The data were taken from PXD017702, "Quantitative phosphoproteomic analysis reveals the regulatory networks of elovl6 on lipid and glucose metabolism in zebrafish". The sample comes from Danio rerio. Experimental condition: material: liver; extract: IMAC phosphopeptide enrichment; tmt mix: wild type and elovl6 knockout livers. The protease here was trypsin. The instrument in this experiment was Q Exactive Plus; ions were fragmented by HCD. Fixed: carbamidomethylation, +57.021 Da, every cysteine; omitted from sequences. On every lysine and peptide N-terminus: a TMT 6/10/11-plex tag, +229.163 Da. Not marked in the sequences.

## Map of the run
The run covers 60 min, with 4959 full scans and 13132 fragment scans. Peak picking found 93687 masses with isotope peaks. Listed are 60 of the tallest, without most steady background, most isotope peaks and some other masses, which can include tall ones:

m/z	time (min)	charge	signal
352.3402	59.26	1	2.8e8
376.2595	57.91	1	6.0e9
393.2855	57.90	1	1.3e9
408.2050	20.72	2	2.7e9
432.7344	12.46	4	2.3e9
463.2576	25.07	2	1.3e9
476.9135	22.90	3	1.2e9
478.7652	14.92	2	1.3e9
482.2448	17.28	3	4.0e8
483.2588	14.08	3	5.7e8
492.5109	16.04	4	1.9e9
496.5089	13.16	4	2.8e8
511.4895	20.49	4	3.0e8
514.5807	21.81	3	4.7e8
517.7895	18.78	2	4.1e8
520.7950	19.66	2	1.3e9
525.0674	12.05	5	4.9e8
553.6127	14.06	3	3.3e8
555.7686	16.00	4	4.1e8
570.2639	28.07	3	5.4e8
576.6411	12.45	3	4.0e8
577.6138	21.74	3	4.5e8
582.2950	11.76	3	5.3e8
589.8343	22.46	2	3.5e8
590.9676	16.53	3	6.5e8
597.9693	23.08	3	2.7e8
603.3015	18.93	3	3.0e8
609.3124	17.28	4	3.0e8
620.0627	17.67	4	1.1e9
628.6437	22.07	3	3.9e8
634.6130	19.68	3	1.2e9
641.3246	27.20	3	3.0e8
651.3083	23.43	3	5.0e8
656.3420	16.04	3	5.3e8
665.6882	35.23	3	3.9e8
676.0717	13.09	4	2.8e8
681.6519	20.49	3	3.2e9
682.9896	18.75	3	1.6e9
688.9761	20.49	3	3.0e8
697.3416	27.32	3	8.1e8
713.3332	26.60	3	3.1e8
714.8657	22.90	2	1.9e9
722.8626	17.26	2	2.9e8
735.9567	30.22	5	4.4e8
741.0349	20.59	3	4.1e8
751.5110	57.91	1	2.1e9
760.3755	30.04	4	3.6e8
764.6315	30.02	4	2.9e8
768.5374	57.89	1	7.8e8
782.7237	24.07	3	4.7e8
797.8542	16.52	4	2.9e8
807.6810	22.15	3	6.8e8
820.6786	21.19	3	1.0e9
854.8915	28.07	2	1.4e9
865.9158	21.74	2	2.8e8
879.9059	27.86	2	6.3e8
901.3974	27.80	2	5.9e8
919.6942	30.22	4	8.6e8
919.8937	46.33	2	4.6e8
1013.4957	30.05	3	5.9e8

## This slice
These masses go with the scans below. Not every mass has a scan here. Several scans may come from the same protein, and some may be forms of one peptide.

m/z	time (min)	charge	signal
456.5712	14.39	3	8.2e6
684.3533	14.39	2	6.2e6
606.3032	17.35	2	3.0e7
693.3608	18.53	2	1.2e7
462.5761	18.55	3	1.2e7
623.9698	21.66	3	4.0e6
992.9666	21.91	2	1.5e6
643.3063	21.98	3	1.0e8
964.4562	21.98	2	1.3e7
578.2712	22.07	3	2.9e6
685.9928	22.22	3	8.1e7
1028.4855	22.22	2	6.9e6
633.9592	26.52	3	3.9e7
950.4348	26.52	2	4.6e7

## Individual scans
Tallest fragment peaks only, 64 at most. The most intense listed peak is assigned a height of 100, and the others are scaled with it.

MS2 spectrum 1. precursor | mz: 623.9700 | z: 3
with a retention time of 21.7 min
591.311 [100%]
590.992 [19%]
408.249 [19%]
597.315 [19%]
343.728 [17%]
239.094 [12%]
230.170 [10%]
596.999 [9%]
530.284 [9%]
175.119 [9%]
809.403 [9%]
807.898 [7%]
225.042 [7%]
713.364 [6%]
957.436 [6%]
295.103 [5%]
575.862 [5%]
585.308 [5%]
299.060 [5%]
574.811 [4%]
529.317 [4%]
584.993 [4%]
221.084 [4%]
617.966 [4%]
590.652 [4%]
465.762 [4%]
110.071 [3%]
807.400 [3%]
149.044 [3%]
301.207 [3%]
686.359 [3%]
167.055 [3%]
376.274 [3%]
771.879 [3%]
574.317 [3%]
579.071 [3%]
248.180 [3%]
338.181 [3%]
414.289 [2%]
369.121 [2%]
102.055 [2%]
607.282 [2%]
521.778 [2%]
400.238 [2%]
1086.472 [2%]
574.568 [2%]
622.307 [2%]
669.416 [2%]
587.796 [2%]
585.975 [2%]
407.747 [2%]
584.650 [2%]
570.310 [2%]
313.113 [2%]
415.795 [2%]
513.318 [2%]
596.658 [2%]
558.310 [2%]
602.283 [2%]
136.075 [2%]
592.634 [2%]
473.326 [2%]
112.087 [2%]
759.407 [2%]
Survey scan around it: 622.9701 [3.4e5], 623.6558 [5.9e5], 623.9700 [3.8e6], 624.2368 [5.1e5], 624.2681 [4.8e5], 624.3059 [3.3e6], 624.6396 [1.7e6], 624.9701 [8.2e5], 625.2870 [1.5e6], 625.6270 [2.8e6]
Assigned peaks: 175.119: y(1) +R | 343.728: y(4)²⁺ +GPK | 408.249: y(5)²⁺ +E | 465.762: y(6)²⁺ +D | 530.284: y(7)²⁺ +E | 587.796: y(8)²⁺ +D | 301.207: b(1) +A | 414.289: b(2) +L | 529.317: b(3) +D | 669.416: y(4)-NH3 | 622.307: y(9)-H3PO4²⁺ | 713.364: b(5)-H3PO4 | 957.436: b(7)-H3PO4 | 1086.472: b(8)-H3PO4 | 591.311: p-H3PO4³⁺ | 617.966: p-H2O³⁺ | 102.055: imm. E | 112.087: imm. R-NH3 | 230.170: cleaved tag
Possible peptides: {"ALDS(ph)DEDEGPKR": 0.99}

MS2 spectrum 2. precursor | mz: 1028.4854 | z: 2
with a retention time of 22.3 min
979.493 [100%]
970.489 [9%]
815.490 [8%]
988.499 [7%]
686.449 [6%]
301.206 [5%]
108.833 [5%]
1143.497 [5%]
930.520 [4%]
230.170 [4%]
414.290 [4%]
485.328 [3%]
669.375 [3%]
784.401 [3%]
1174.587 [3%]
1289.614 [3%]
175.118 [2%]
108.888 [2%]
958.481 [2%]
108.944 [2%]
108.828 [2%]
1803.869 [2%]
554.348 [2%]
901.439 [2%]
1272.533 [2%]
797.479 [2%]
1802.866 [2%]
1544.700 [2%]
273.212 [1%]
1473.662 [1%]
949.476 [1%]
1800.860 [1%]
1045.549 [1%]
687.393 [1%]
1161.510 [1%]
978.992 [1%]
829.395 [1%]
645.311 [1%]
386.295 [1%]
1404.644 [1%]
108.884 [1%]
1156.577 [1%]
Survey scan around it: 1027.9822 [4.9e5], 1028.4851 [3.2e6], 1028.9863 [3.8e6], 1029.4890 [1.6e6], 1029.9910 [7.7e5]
Assigned peaks: 175.118: y(1) +R | 686.449: y(4) +GPK | 815.490: y(5) +E | 930.520: y(6) +D | 1045.549: y(7) +D | 1174.587: y(8) +E | 1289.614: y(9) +D | 645.311: y(9)²⁺ | 1404.644: y(10) +D | 301.206: b(1) +A | 414.290: b(2) +L | 485.328: b(3) +A | 797.479: y(5)-H2O | 1156.577: y(8)-H2O | 1473.662: y(11)-H3PO4 | 1544.700: y(12)-H3PO4 | 829.395: y(13)-H3PO4²⁺ | 554.348: b(4)-H3PO4 | 669.375: b(5)-H3PO4 | 784.401: b(6)-H3PO4 | 1143.497: b(9)-H3PO4 | 1272.533: b(10)-H3PO4 | 273.212: a(1) | 386.295: a(2) | 979.493: p-H3PO4²⁺ | 230.170: cleaved tag
Possible peptides: {"ALAS(ph)DDEDDEGPKR": 0.99}

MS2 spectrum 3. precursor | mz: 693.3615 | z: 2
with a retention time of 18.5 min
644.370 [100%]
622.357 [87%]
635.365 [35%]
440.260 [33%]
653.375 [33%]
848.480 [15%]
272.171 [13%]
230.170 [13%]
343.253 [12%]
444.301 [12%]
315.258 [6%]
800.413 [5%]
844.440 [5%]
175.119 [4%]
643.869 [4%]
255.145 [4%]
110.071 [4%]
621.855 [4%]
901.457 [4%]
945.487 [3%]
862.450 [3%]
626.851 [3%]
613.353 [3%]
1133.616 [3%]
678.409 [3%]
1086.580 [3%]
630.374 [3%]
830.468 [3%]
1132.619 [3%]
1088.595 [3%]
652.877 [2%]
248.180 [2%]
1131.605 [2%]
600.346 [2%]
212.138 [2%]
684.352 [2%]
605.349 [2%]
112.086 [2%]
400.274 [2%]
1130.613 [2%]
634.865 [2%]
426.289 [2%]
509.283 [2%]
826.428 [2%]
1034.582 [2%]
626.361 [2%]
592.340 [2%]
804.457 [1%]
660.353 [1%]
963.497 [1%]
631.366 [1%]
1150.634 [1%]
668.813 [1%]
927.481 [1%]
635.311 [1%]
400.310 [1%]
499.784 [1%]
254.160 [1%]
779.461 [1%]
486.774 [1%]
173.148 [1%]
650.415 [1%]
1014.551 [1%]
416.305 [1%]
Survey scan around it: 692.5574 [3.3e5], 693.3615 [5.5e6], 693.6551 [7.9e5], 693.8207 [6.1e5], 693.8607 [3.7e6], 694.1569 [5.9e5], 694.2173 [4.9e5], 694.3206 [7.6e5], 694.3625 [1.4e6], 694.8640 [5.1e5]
Assigned peaks: 175.119: y(1) +R | 272.171: y(2) +P | 440.260: y(4) +PA | 343.253: b(1) +I | 444.301: b(2) +T | 678.409: b(4) +PH | 779.461: b(5) +T | 254.160: y(2)-H2O | 255.145: y(2)-NH3 | 509.283: y(5)-H3PO4 | 844.440: y(8)-H3PO4 | 945.487: y(9)-H3PO4 | 426.289: b(2)-H2O | 848.480: b(6)-H3PO4 | 315.258: a(1) | 416.305: a(2) | 650.415: a(4) | 644.370: p-H3PO4²⁺ | 684.352: p-H2O²⁺ | 110.071: imm. H | 112.086: imm. R-NH3 | 230.170: cleaved tag
Possible peptides: {"ITPHTS(ph)PAPR": 0.95}

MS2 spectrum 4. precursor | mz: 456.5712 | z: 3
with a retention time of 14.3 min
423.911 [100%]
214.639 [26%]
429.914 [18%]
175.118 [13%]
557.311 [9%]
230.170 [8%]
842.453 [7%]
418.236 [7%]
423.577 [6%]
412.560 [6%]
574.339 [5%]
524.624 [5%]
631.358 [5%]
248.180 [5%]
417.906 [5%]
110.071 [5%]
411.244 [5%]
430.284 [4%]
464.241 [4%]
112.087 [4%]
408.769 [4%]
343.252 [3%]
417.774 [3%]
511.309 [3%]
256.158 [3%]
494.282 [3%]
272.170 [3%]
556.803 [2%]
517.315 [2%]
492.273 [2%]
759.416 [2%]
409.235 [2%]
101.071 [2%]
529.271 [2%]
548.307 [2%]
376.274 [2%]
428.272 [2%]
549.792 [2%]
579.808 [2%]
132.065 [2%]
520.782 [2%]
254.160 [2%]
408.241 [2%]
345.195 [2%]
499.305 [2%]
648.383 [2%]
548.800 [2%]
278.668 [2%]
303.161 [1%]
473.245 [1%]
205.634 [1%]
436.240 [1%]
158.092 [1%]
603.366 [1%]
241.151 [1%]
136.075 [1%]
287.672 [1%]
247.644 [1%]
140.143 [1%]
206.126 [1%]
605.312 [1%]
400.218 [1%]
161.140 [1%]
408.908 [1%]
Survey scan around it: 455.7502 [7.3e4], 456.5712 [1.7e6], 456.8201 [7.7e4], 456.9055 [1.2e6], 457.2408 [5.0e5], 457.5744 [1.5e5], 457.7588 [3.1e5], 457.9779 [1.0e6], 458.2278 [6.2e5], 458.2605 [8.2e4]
Assigned peaks: 175.118: y(1) +R | 428.272: y(3) +PR | 214.639: y(3)²⁺ | 343.252: b(1) +L | 430.284: b(2) +S | 517.315: b(3) +S | 574.339: b(4) +G | 631.358: b(5) +G | 759.416: b(6) +Q | 158.092: y(1)-NH3 | 411.244: y(3)-NH3 | 206.126: y(3)-NH3²⁺ | 511.309: y(4)-H3PO4 | 256.158: y(4)-H3PO4²⁺ | 464.241: y(9)-H3PO4²⁺ | 499.305: b(3)-H2O | 842.453: b(7)-H3PO4 | 548.307: b(9)-H3PO4²⁺ | 603.366: a(5) | 423.911: p-H3PO4³⁺ | 254.160: internal PR | 101.071: imm. Q | 112.087: imm. R-NH3 | 230.170: cleaved tag
Possible peptides: {"LSSGGQT(ph)PRR": 0.99}

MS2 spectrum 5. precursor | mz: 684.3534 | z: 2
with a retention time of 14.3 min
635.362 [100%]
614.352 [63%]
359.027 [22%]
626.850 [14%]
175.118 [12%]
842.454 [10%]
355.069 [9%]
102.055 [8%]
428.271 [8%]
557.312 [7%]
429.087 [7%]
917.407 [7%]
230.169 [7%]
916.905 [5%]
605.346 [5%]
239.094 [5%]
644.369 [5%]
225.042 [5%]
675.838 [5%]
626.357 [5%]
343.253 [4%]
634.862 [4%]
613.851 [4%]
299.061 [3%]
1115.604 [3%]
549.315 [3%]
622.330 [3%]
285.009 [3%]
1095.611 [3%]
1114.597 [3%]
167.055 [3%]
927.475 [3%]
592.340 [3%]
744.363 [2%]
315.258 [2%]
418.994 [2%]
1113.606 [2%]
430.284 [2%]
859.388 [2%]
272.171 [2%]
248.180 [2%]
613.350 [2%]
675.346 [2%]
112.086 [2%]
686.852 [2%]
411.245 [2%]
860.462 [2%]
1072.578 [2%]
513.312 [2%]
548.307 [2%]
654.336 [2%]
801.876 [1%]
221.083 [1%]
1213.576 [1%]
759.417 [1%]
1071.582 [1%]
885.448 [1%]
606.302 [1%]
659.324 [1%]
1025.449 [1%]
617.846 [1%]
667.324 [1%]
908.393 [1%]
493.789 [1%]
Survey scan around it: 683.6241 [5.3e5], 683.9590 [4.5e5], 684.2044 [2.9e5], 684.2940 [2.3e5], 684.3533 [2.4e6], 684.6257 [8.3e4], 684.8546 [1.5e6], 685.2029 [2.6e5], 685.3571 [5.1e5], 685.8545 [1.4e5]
The same neutral mass as scan 4, at another charge and at about the same time. Recurring here: scan 4's b(1), b(2), b(6), y(1) and y(3).
Assigned peaks: 175.118: y(1) +R | 428.271: y(3) +PR | 1025.449: y(9) | 343.253: b(1) +L | 430.284: b(2) +S | 759.417: b(6) | 411.245: y(3)-NH3 | 927.475: y(9)-H3PO4 | 613.350: b(5)-H2O | 842.454: b(7)-H3PO4 | 1095.611: b(9)-H3PO4 | 548.307: b(9)-H3PO4²⁺ | 315.258: a(1) | 635.362: p-H3PO4²⁺ | 675.346: p-H2O²⁺ | 675.838: p-NH3²⁺ | 112.086: imm. R-NH3 | 230.169: cleaved tag
Possible peptides: {"LSSGGQT(ph)PRR": 0.98}

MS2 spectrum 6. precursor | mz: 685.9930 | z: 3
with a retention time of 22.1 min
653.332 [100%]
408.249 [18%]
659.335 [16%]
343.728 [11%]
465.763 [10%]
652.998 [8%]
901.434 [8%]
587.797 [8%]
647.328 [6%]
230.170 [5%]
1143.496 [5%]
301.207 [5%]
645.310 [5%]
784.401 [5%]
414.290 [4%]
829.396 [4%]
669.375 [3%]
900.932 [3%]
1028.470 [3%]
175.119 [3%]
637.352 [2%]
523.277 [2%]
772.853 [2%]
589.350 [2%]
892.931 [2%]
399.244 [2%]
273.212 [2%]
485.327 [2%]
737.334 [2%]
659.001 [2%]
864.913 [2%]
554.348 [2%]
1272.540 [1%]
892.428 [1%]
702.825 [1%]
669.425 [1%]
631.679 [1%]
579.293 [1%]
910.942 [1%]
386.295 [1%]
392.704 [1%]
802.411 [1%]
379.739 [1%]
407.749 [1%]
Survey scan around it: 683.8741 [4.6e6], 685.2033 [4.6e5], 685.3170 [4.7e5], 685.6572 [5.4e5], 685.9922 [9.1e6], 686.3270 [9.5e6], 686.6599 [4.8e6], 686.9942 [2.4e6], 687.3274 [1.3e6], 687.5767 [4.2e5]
The same neutral mass as scan 2, at another charge and at about the same time. Recurring here: scan 2's b(1), b(2), b(3), y(1) and y(9)²⁺.
Assigned peaks: 175.119: y(1) +R | 343.728: y(4)²⁺ +GPK | 408.249: y(5)²⁺ +E | 465.763: y(6)²⁺ +D | 523.277: y(7)²⁺ +D | 587.797: y(8)²⁺ +E | 645.310: y(9)²⁺ +D | 702.825: y(10)²⁺ +D | 301.207: b(1) +A | 414.290: b(2) +L | 485.327: b(3) +A | 669.425: y(4)-NH3 | 399.244: y(5)-H2O²⁺ | 737.334: y(11)-H3PO4²⁺ | 772.853: y(12)-H3PO4²⁺ | 829.396: y(13)-H3PO4²⁺ | 554.348: b(4)-H3PO4 | 669.375: b(5)-H3PO4 | 784.401: b(6)-H3PO4 | 1028.470: b(8)-H3PO4 | 1143.496: b(9)-H3PO4 | 1272.540: b(10)-H3PO4 | 273.212: a(1) | 386.295: a(2) | 653.332: p-H3PO4³⁺ | 230.170: cleaved tag
Possible peptides: {"ALAS(ph)DDEDDEGPKR": 0.99}

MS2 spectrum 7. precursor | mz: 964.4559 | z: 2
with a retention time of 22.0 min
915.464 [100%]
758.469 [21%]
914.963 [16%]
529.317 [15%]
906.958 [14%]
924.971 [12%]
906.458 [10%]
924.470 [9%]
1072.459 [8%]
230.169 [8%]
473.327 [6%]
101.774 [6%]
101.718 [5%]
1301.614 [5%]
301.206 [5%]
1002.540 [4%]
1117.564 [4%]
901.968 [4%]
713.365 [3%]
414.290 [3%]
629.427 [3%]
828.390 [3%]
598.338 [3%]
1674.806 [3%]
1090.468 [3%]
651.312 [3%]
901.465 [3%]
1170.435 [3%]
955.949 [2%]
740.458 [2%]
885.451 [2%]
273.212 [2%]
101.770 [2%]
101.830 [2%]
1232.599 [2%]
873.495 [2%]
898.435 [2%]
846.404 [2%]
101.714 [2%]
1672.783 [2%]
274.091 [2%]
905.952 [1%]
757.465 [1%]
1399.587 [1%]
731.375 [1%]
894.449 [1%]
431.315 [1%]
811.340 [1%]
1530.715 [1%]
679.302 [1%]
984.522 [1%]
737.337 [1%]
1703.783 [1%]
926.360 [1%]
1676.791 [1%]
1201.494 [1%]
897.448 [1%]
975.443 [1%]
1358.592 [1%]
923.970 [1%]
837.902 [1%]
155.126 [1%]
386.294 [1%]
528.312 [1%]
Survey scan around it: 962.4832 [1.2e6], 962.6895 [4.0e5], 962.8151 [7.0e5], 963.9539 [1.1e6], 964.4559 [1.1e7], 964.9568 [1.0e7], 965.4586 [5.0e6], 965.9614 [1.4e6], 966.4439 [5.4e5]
Assigned peaks: 473.327: y(2) +PK | 629.427: y(3) +R | 758.469: y(4) +E | 873.495: y(5) +D | 1002.540: y(6) +E | 1117.564: y(7) +D | 1232.599: y(8) +D | 1399.587: y(9) +S(ph) | 301.206: b(1) +A | 414.290: b(2) +L | 529.317: b(3) +D | 811.340: b(5) +S(ph)D | 926.360: b(6) +D | 1170.435: b(8) +ED | 740.458: y(4)-H2O | 984.522: y(6)-H2O | 1301.614: y(9)-H3PO4 | 651.312: y(9)-H3PO4²⁺ | 598.338: b(4)-H3PO4 | 713.365: b(5)-H3PO4 | 828.390: b(6)-H3PO4 | 1072.459: b(8)-H3PO4 | 1201.494: b(9)-H3PO4 | 679.302: b(10)-H3PO4²⁺ | 273.212: a(1) | 386.294: a(2) | 915.464: p-H3PO4²⁺ | 230.169: cleaved tag
Possible peptides: {"ALDS(ph)DDEDERPK": 0.99}

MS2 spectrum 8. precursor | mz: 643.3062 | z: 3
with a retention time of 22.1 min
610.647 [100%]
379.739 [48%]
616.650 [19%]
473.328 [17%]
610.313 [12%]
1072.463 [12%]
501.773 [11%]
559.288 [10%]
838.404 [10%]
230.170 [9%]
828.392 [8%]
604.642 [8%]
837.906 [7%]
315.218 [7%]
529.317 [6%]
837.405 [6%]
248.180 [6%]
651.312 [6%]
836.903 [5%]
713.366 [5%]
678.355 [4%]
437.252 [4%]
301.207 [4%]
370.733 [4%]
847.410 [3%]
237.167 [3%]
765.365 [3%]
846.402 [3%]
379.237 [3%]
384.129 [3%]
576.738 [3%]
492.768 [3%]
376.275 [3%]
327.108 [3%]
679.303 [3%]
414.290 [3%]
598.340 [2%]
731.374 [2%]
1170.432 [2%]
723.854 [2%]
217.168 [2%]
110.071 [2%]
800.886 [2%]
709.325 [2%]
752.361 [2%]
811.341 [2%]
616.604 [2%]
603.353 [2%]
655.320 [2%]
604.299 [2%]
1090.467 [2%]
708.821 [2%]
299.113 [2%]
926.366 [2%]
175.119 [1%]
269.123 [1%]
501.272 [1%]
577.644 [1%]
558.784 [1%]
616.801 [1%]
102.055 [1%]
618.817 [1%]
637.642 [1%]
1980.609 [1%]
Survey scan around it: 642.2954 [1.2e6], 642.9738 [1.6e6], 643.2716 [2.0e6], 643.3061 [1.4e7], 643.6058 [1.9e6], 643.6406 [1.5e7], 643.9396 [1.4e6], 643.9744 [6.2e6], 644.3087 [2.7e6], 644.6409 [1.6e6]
Same neutral mass as scan 7, in a different charge state and at about the same time. The peaks in common include scan 7's b(1), b(2), b(3), b(5), b(6), b(8) and y(2).
Assigned peaks: 376.275: y(1) +K | 473.328: y(2) +P | 237.167: y(2)²⁺ | 315.218: y(3)²⁺ +R | 379.739: y(4)²⁺ +E | 437.252: y(5)²⁺ +D | 501.773: y(6)²⁺ +E | 559.288: y(7)²⁺ +D | 616.801: y(8)²⁺ +D | 301.207: b(1) +A | 414.290: b(2) +L | 529.317: b(3) +D | 811.341: b(5) +S(ph)D | 926.366: b(6) +D | 1170.432: b(8) +ED | 370.733: y(4)-H2O²⁺ | 492.768: y(6)-H2O²⁺ | 651.312: y(9)-H3PO4²⁺ | 708.821: y(10)-H3PO4²⁺ | 765.365: y(11)-H3PO4²⁺ | 598.340: b(4)-H3PO4 | 713.366: b(5)-H3PO4 | 828.392: b(6)-H3PO4 | 1072.463: b(8)-H3PO4 | 679.303: b(10)-H3PO4²⁺ | 610.647: p-H3PO4³⁺ | 102.055: imm. E | 230.170: cleaved tag | 709.325: y(10)-H3PO4²⁺ M+1
Possible peptides: {"ALDS(ph)DDEDERPK": 0.99}

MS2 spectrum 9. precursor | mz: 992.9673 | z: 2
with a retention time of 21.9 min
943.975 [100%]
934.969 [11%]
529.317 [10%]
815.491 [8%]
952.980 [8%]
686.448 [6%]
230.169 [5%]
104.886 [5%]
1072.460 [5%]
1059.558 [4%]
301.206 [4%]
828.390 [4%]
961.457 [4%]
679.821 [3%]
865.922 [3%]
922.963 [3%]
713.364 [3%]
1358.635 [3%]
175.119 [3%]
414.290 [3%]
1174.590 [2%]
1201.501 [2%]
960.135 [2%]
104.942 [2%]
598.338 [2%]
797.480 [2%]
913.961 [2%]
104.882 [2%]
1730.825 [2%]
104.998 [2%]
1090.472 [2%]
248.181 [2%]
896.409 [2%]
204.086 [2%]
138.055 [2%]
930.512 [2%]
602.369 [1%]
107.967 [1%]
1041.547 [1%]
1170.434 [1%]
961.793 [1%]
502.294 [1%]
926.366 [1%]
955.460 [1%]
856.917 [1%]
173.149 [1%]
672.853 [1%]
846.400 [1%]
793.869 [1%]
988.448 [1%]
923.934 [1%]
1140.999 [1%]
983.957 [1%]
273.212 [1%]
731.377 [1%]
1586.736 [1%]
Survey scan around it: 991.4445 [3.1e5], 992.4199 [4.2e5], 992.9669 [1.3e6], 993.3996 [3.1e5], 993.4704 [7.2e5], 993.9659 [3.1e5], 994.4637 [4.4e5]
Assigned peaks: 175.119: y(1) +R | 686.448: y(4) +GPK | 815.491: y(5) +E | 930.512: y(6) +D | 1059.558: y(7) +E | 1174.590: y(8) +D | 414.290: b(2) +LA | 926.366: b(6) | 1170.434: b(8) +ED | 797.480: y(5)-H2O | 1041.547: y(7)-H2O | 598.338: b(4)-H3PO4 | 713.364: b(5)-H3PO4 | 828.390: b(6)-H3PO4 | 1072.460: b(8)-H3PO4 | 1201.501: b(9)-H3PO4 | 856.917: b(12)-H3PO4²⁺ | 943.975: p-H3PO4²⁺ | 983.957: p-H2O²⁺ | 230.169: cleaved tag
Possible peptides: {"LAS(ph)DDDEDEGPKR": 0.70}

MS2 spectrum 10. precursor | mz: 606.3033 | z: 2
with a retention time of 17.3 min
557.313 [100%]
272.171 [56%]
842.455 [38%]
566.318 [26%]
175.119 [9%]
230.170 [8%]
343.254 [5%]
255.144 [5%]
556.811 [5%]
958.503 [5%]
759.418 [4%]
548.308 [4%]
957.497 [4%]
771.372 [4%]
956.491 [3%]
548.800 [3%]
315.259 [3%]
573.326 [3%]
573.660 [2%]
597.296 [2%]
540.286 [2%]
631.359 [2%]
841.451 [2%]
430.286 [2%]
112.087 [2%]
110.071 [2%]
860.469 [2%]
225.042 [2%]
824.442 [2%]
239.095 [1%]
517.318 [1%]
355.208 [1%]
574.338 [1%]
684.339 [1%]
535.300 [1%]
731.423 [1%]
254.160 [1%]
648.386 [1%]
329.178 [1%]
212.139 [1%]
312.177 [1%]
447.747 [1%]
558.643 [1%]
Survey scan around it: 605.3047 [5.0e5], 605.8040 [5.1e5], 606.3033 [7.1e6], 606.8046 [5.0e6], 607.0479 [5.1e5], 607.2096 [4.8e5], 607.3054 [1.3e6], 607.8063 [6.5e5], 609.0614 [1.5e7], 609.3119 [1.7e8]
Relative to scan 4, the neutral mass is about 156.10 Da lighter. The peaks in common include that scan's b(1), b(2), b(3), b(4), b(5), b(6) and y(1). Shifted by that mass: scan 4's y(3) to 272.171 (y(2) here).
Assigned peaks: 175.119: y(1) +R | 272.171: y(2) +P | 343.254: b(1) +L | 430.286: b(2) +S | 517.318: b(3) +S | 574.338: b(4) +G | 631.359: b(5) +G | 759.418: b(6) +Q | 254.160: y(2)-H2O | 255.144: y(2)-NH3 | 355.208: y(3)-H3PO4 | 540.286: y(5)-H3PO4 | 684.339: y(7)-H3PO4 | 771.372: y(8)-H3PO4 | 842.455: b(7)-H3PO4 | 315.259: a(1) | 731.423: a(6) | 557.313: p-H3PO4²⁺ | 597.296: p-H2O²⁺ | 112.087: imm. R-NH3 | 230.170: cleaved tag
Possible peptides: {"LSSGGQT(ph)PR": 0.99}

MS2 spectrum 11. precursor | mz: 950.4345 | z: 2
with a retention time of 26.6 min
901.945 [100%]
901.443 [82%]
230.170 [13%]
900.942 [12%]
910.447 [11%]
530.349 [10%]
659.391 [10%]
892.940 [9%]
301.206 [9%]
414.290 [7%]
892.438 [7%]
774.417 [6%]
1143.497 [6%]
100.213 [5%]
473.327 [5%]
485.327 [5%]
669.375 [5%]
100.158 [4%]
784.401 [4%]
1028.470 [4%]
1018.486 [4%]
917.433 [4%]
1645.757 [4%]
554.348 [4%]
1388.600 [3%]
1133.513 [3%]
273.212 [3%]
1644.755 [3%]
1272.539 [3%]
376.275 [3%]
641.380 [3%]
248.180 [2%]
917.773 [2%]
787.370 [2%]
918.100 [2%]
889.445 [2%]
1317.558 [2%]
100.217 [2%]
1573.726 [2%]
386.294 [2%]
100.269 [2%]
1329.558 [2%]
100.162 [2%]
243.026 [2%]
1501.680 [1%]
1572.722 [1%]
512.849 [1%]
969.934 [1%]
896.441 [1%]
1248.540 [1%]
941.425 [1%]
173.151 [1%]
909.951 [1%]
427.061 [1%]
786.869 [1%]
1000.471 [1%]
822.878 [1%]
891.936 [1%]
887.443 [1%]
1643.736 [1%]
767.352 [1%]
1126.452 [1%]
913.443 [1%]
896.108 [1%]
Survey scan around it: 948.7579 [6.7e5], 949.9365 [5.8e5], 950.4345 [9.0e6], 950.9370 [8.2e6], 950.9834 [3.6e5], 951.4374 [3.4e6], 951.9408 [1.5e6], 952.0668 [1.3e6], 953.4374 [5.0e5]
Compared with scan 2, the neutral mass is about 156.10 Da lighter. Shared peaks include scan 2's b(1), b(2) and b(3). Shifted by that mass: scan 2's y(4) to 530.349 (y(3) here), y(5) to 659.391 (y(4) here), y(6) to 774.417 (y(5) here), y(7) to 889.445 (y(6) here), y(8) to 1018.486 (y(7) here).
Assigned peaks: 376.275: y(1) +K | 473.327: y(2) +P | 530.349: y(3) +G | 659.391: y(4) +E | 774.417: y(5) +D | 889.445: y(6) +D | 1018.486: y(7) +E | 1133.513: y(8) +D | 1248.540: y(9) +D | 301.206: b(1) +A | 414.290: b(2) +L | 485.327: b(3) +A | 767.352: b(5) +S(ph)D | 1126.452: b(8) +DED | 641.380: y(4)-H2O | 1000.471: y(7)-H2O | 1317.558: y(10)-H3PO4 | 1388.600: y(11)-H3PO4 | 1501.680: y(12)-H3PO4 | 554.348: b(4)-H3PO4 | 669.375: b(5)-H3PO4 | 784.401: b(6)-H3PO4 | 913.443: b(7)-H3PO4 | 1028.470: b(8)-H3PO4 | 1143.497: b(9)-H3PO4 | 1272.539: b(10)-H3PO4 | 1329.558: b(11)-H3PO4 | 273.212: a(1) | 386.294: a(2) | 901.443: p-H3PO4²⁺ | 941.425: p-H2O²⁺ | 230.170: cleaved tag | 901.945: p-H3PO4²⁺ M+1
Possible peptides: {"ALAS(ph)DDEDDEGPK": 0.99}

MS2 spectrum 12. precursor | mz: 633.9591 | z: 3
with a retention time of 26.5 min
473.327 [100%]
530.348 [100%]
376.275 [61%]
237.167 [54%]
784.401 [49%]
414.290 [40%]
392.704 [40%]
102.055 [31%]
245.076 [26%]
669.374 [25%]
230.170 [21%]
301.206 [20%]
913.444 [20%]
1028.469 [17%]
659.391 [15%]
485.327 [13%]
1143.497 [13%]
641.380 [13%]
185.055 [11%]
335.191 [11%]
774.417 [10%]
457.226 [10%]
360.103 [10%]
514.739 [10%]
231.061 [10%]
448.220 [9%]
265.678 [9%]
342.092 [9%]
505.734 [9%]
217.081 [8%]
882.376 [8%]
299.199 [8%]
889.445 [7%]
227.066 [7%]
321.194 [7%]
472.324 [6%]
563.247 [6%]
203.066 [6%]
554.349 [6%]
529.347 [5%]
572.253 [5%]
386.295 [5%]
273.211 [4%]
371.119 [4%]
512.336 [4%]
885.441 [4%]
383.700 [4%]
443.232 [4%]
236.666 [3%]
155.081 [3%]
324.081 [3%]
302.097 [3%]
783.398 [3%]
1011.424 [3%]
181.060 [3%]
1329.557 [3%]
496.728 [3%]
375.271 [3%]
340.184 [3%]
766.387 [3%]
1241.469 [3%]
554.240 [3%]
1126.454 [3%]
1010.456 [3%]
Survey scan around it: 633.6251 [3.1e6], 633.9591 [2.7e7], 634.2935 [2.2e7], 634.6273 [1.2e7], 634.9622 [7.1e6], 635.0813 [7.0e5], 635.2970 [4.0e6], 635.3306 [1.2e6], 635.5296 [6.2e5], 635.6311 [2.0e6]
The same neutral mass as scan 11, at another charge and at about the same time. Recurring here: that scan's b(3), b(8), y(1), y(2), y(3), y(4), y(5) and y(6).
Assigned peaks: 376.275: y(1) +K | 473.327: y(2) +P | 237.167: y(2)²⁺ | 530.348: y(3) +G | 265.678: y(3)²⁺ | 659.391: y(4) +E | 774.417: y(5) +D | 889.445: y(6) +D | 301.206: b(1) +A | 414.290: b(2) +L | 485.327: b(3) +A | 882.376: b(6) +S(ph)DD | 1011.424: b(7) +E | 1126.454: b(8) +D | 1241.469: b(9) +D | 512.336: y(3)-H2O | 641.380: y(4)-H2O | 321.194: y(4)-H2O²⁺ | 554.349: b(4)-H3PO4 | 669.374: b(5)-H3PO4 | 784.401: b(6)-H3PO4 | 913.444: b(7)-H3PO4 | 1028.469: b(8)-H3PO4 | 1143.497: b(9)-H3PO4 | 1329.557: b(11)-H3PO4 | 273.211: a(1) | 386.295: a(2) | 155.081: internal GP | 203.066: internal DD-CO | 217.081: internal DE-CO | 227.066: internal DE-H2O | 231.061: internal DD | 245.076: internal DE | 302.097: internal DEG | 342.092: internal DDE-H2O | 360.103: internal DDE | 102.055: imm. E | 230.170: cleaved tag
Possible peptides: {"ALAS(ph)DDEDDEGPK": 0.99}

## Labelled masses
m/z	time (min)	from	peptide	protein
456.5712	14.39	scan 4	LSSGGQT(ph)PRR	iws1
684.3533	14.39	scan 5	LSSGGQT(ph)PRR	iws1
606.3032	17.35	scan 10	LSSGGQT(ph)PR	iws1
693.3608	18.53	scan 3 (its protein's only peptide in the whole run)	ITPHTS(ph)PAPR	pan3 (rests on one peptide)
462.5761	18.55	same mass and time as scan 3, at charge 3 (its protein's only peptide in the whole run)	ITPHTS(ph)PAPR	pan3 (rests on one peptide)
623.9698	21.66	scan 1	ALDS(ph)DEDEGPKR	iws1
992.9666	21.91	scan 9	LAS(ph)DDDEDEGPKR (uncertain)	-
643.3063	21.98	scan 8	ALDS(ph)DDEDERPK	iws1
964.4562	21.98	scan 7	ALDS(ph)DDEDERPK	iws1
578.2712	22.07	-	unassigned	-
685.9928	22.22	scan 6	ALAS(ph)DDEDDEGPKR	iws1
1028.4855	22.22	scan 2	ALAS(ph)DDEDDEGPKR	iws1
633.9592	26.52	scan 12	ALAS(ph)DDEDDEGPK	iws1
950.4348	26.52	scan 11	ALAS(ph)DDEDDEGPK	iws1

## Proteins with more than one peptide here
- Scans 1, 2, 4, 5, 6, 7, 8, 10, 11 and 12: 6 peptides of Protein IWS1 homolog isoform X1 (iws1, A0A8M1RRH3). These scans cover residues 330-341, 343-354, 357-370 and 726-735 of its 824 residues.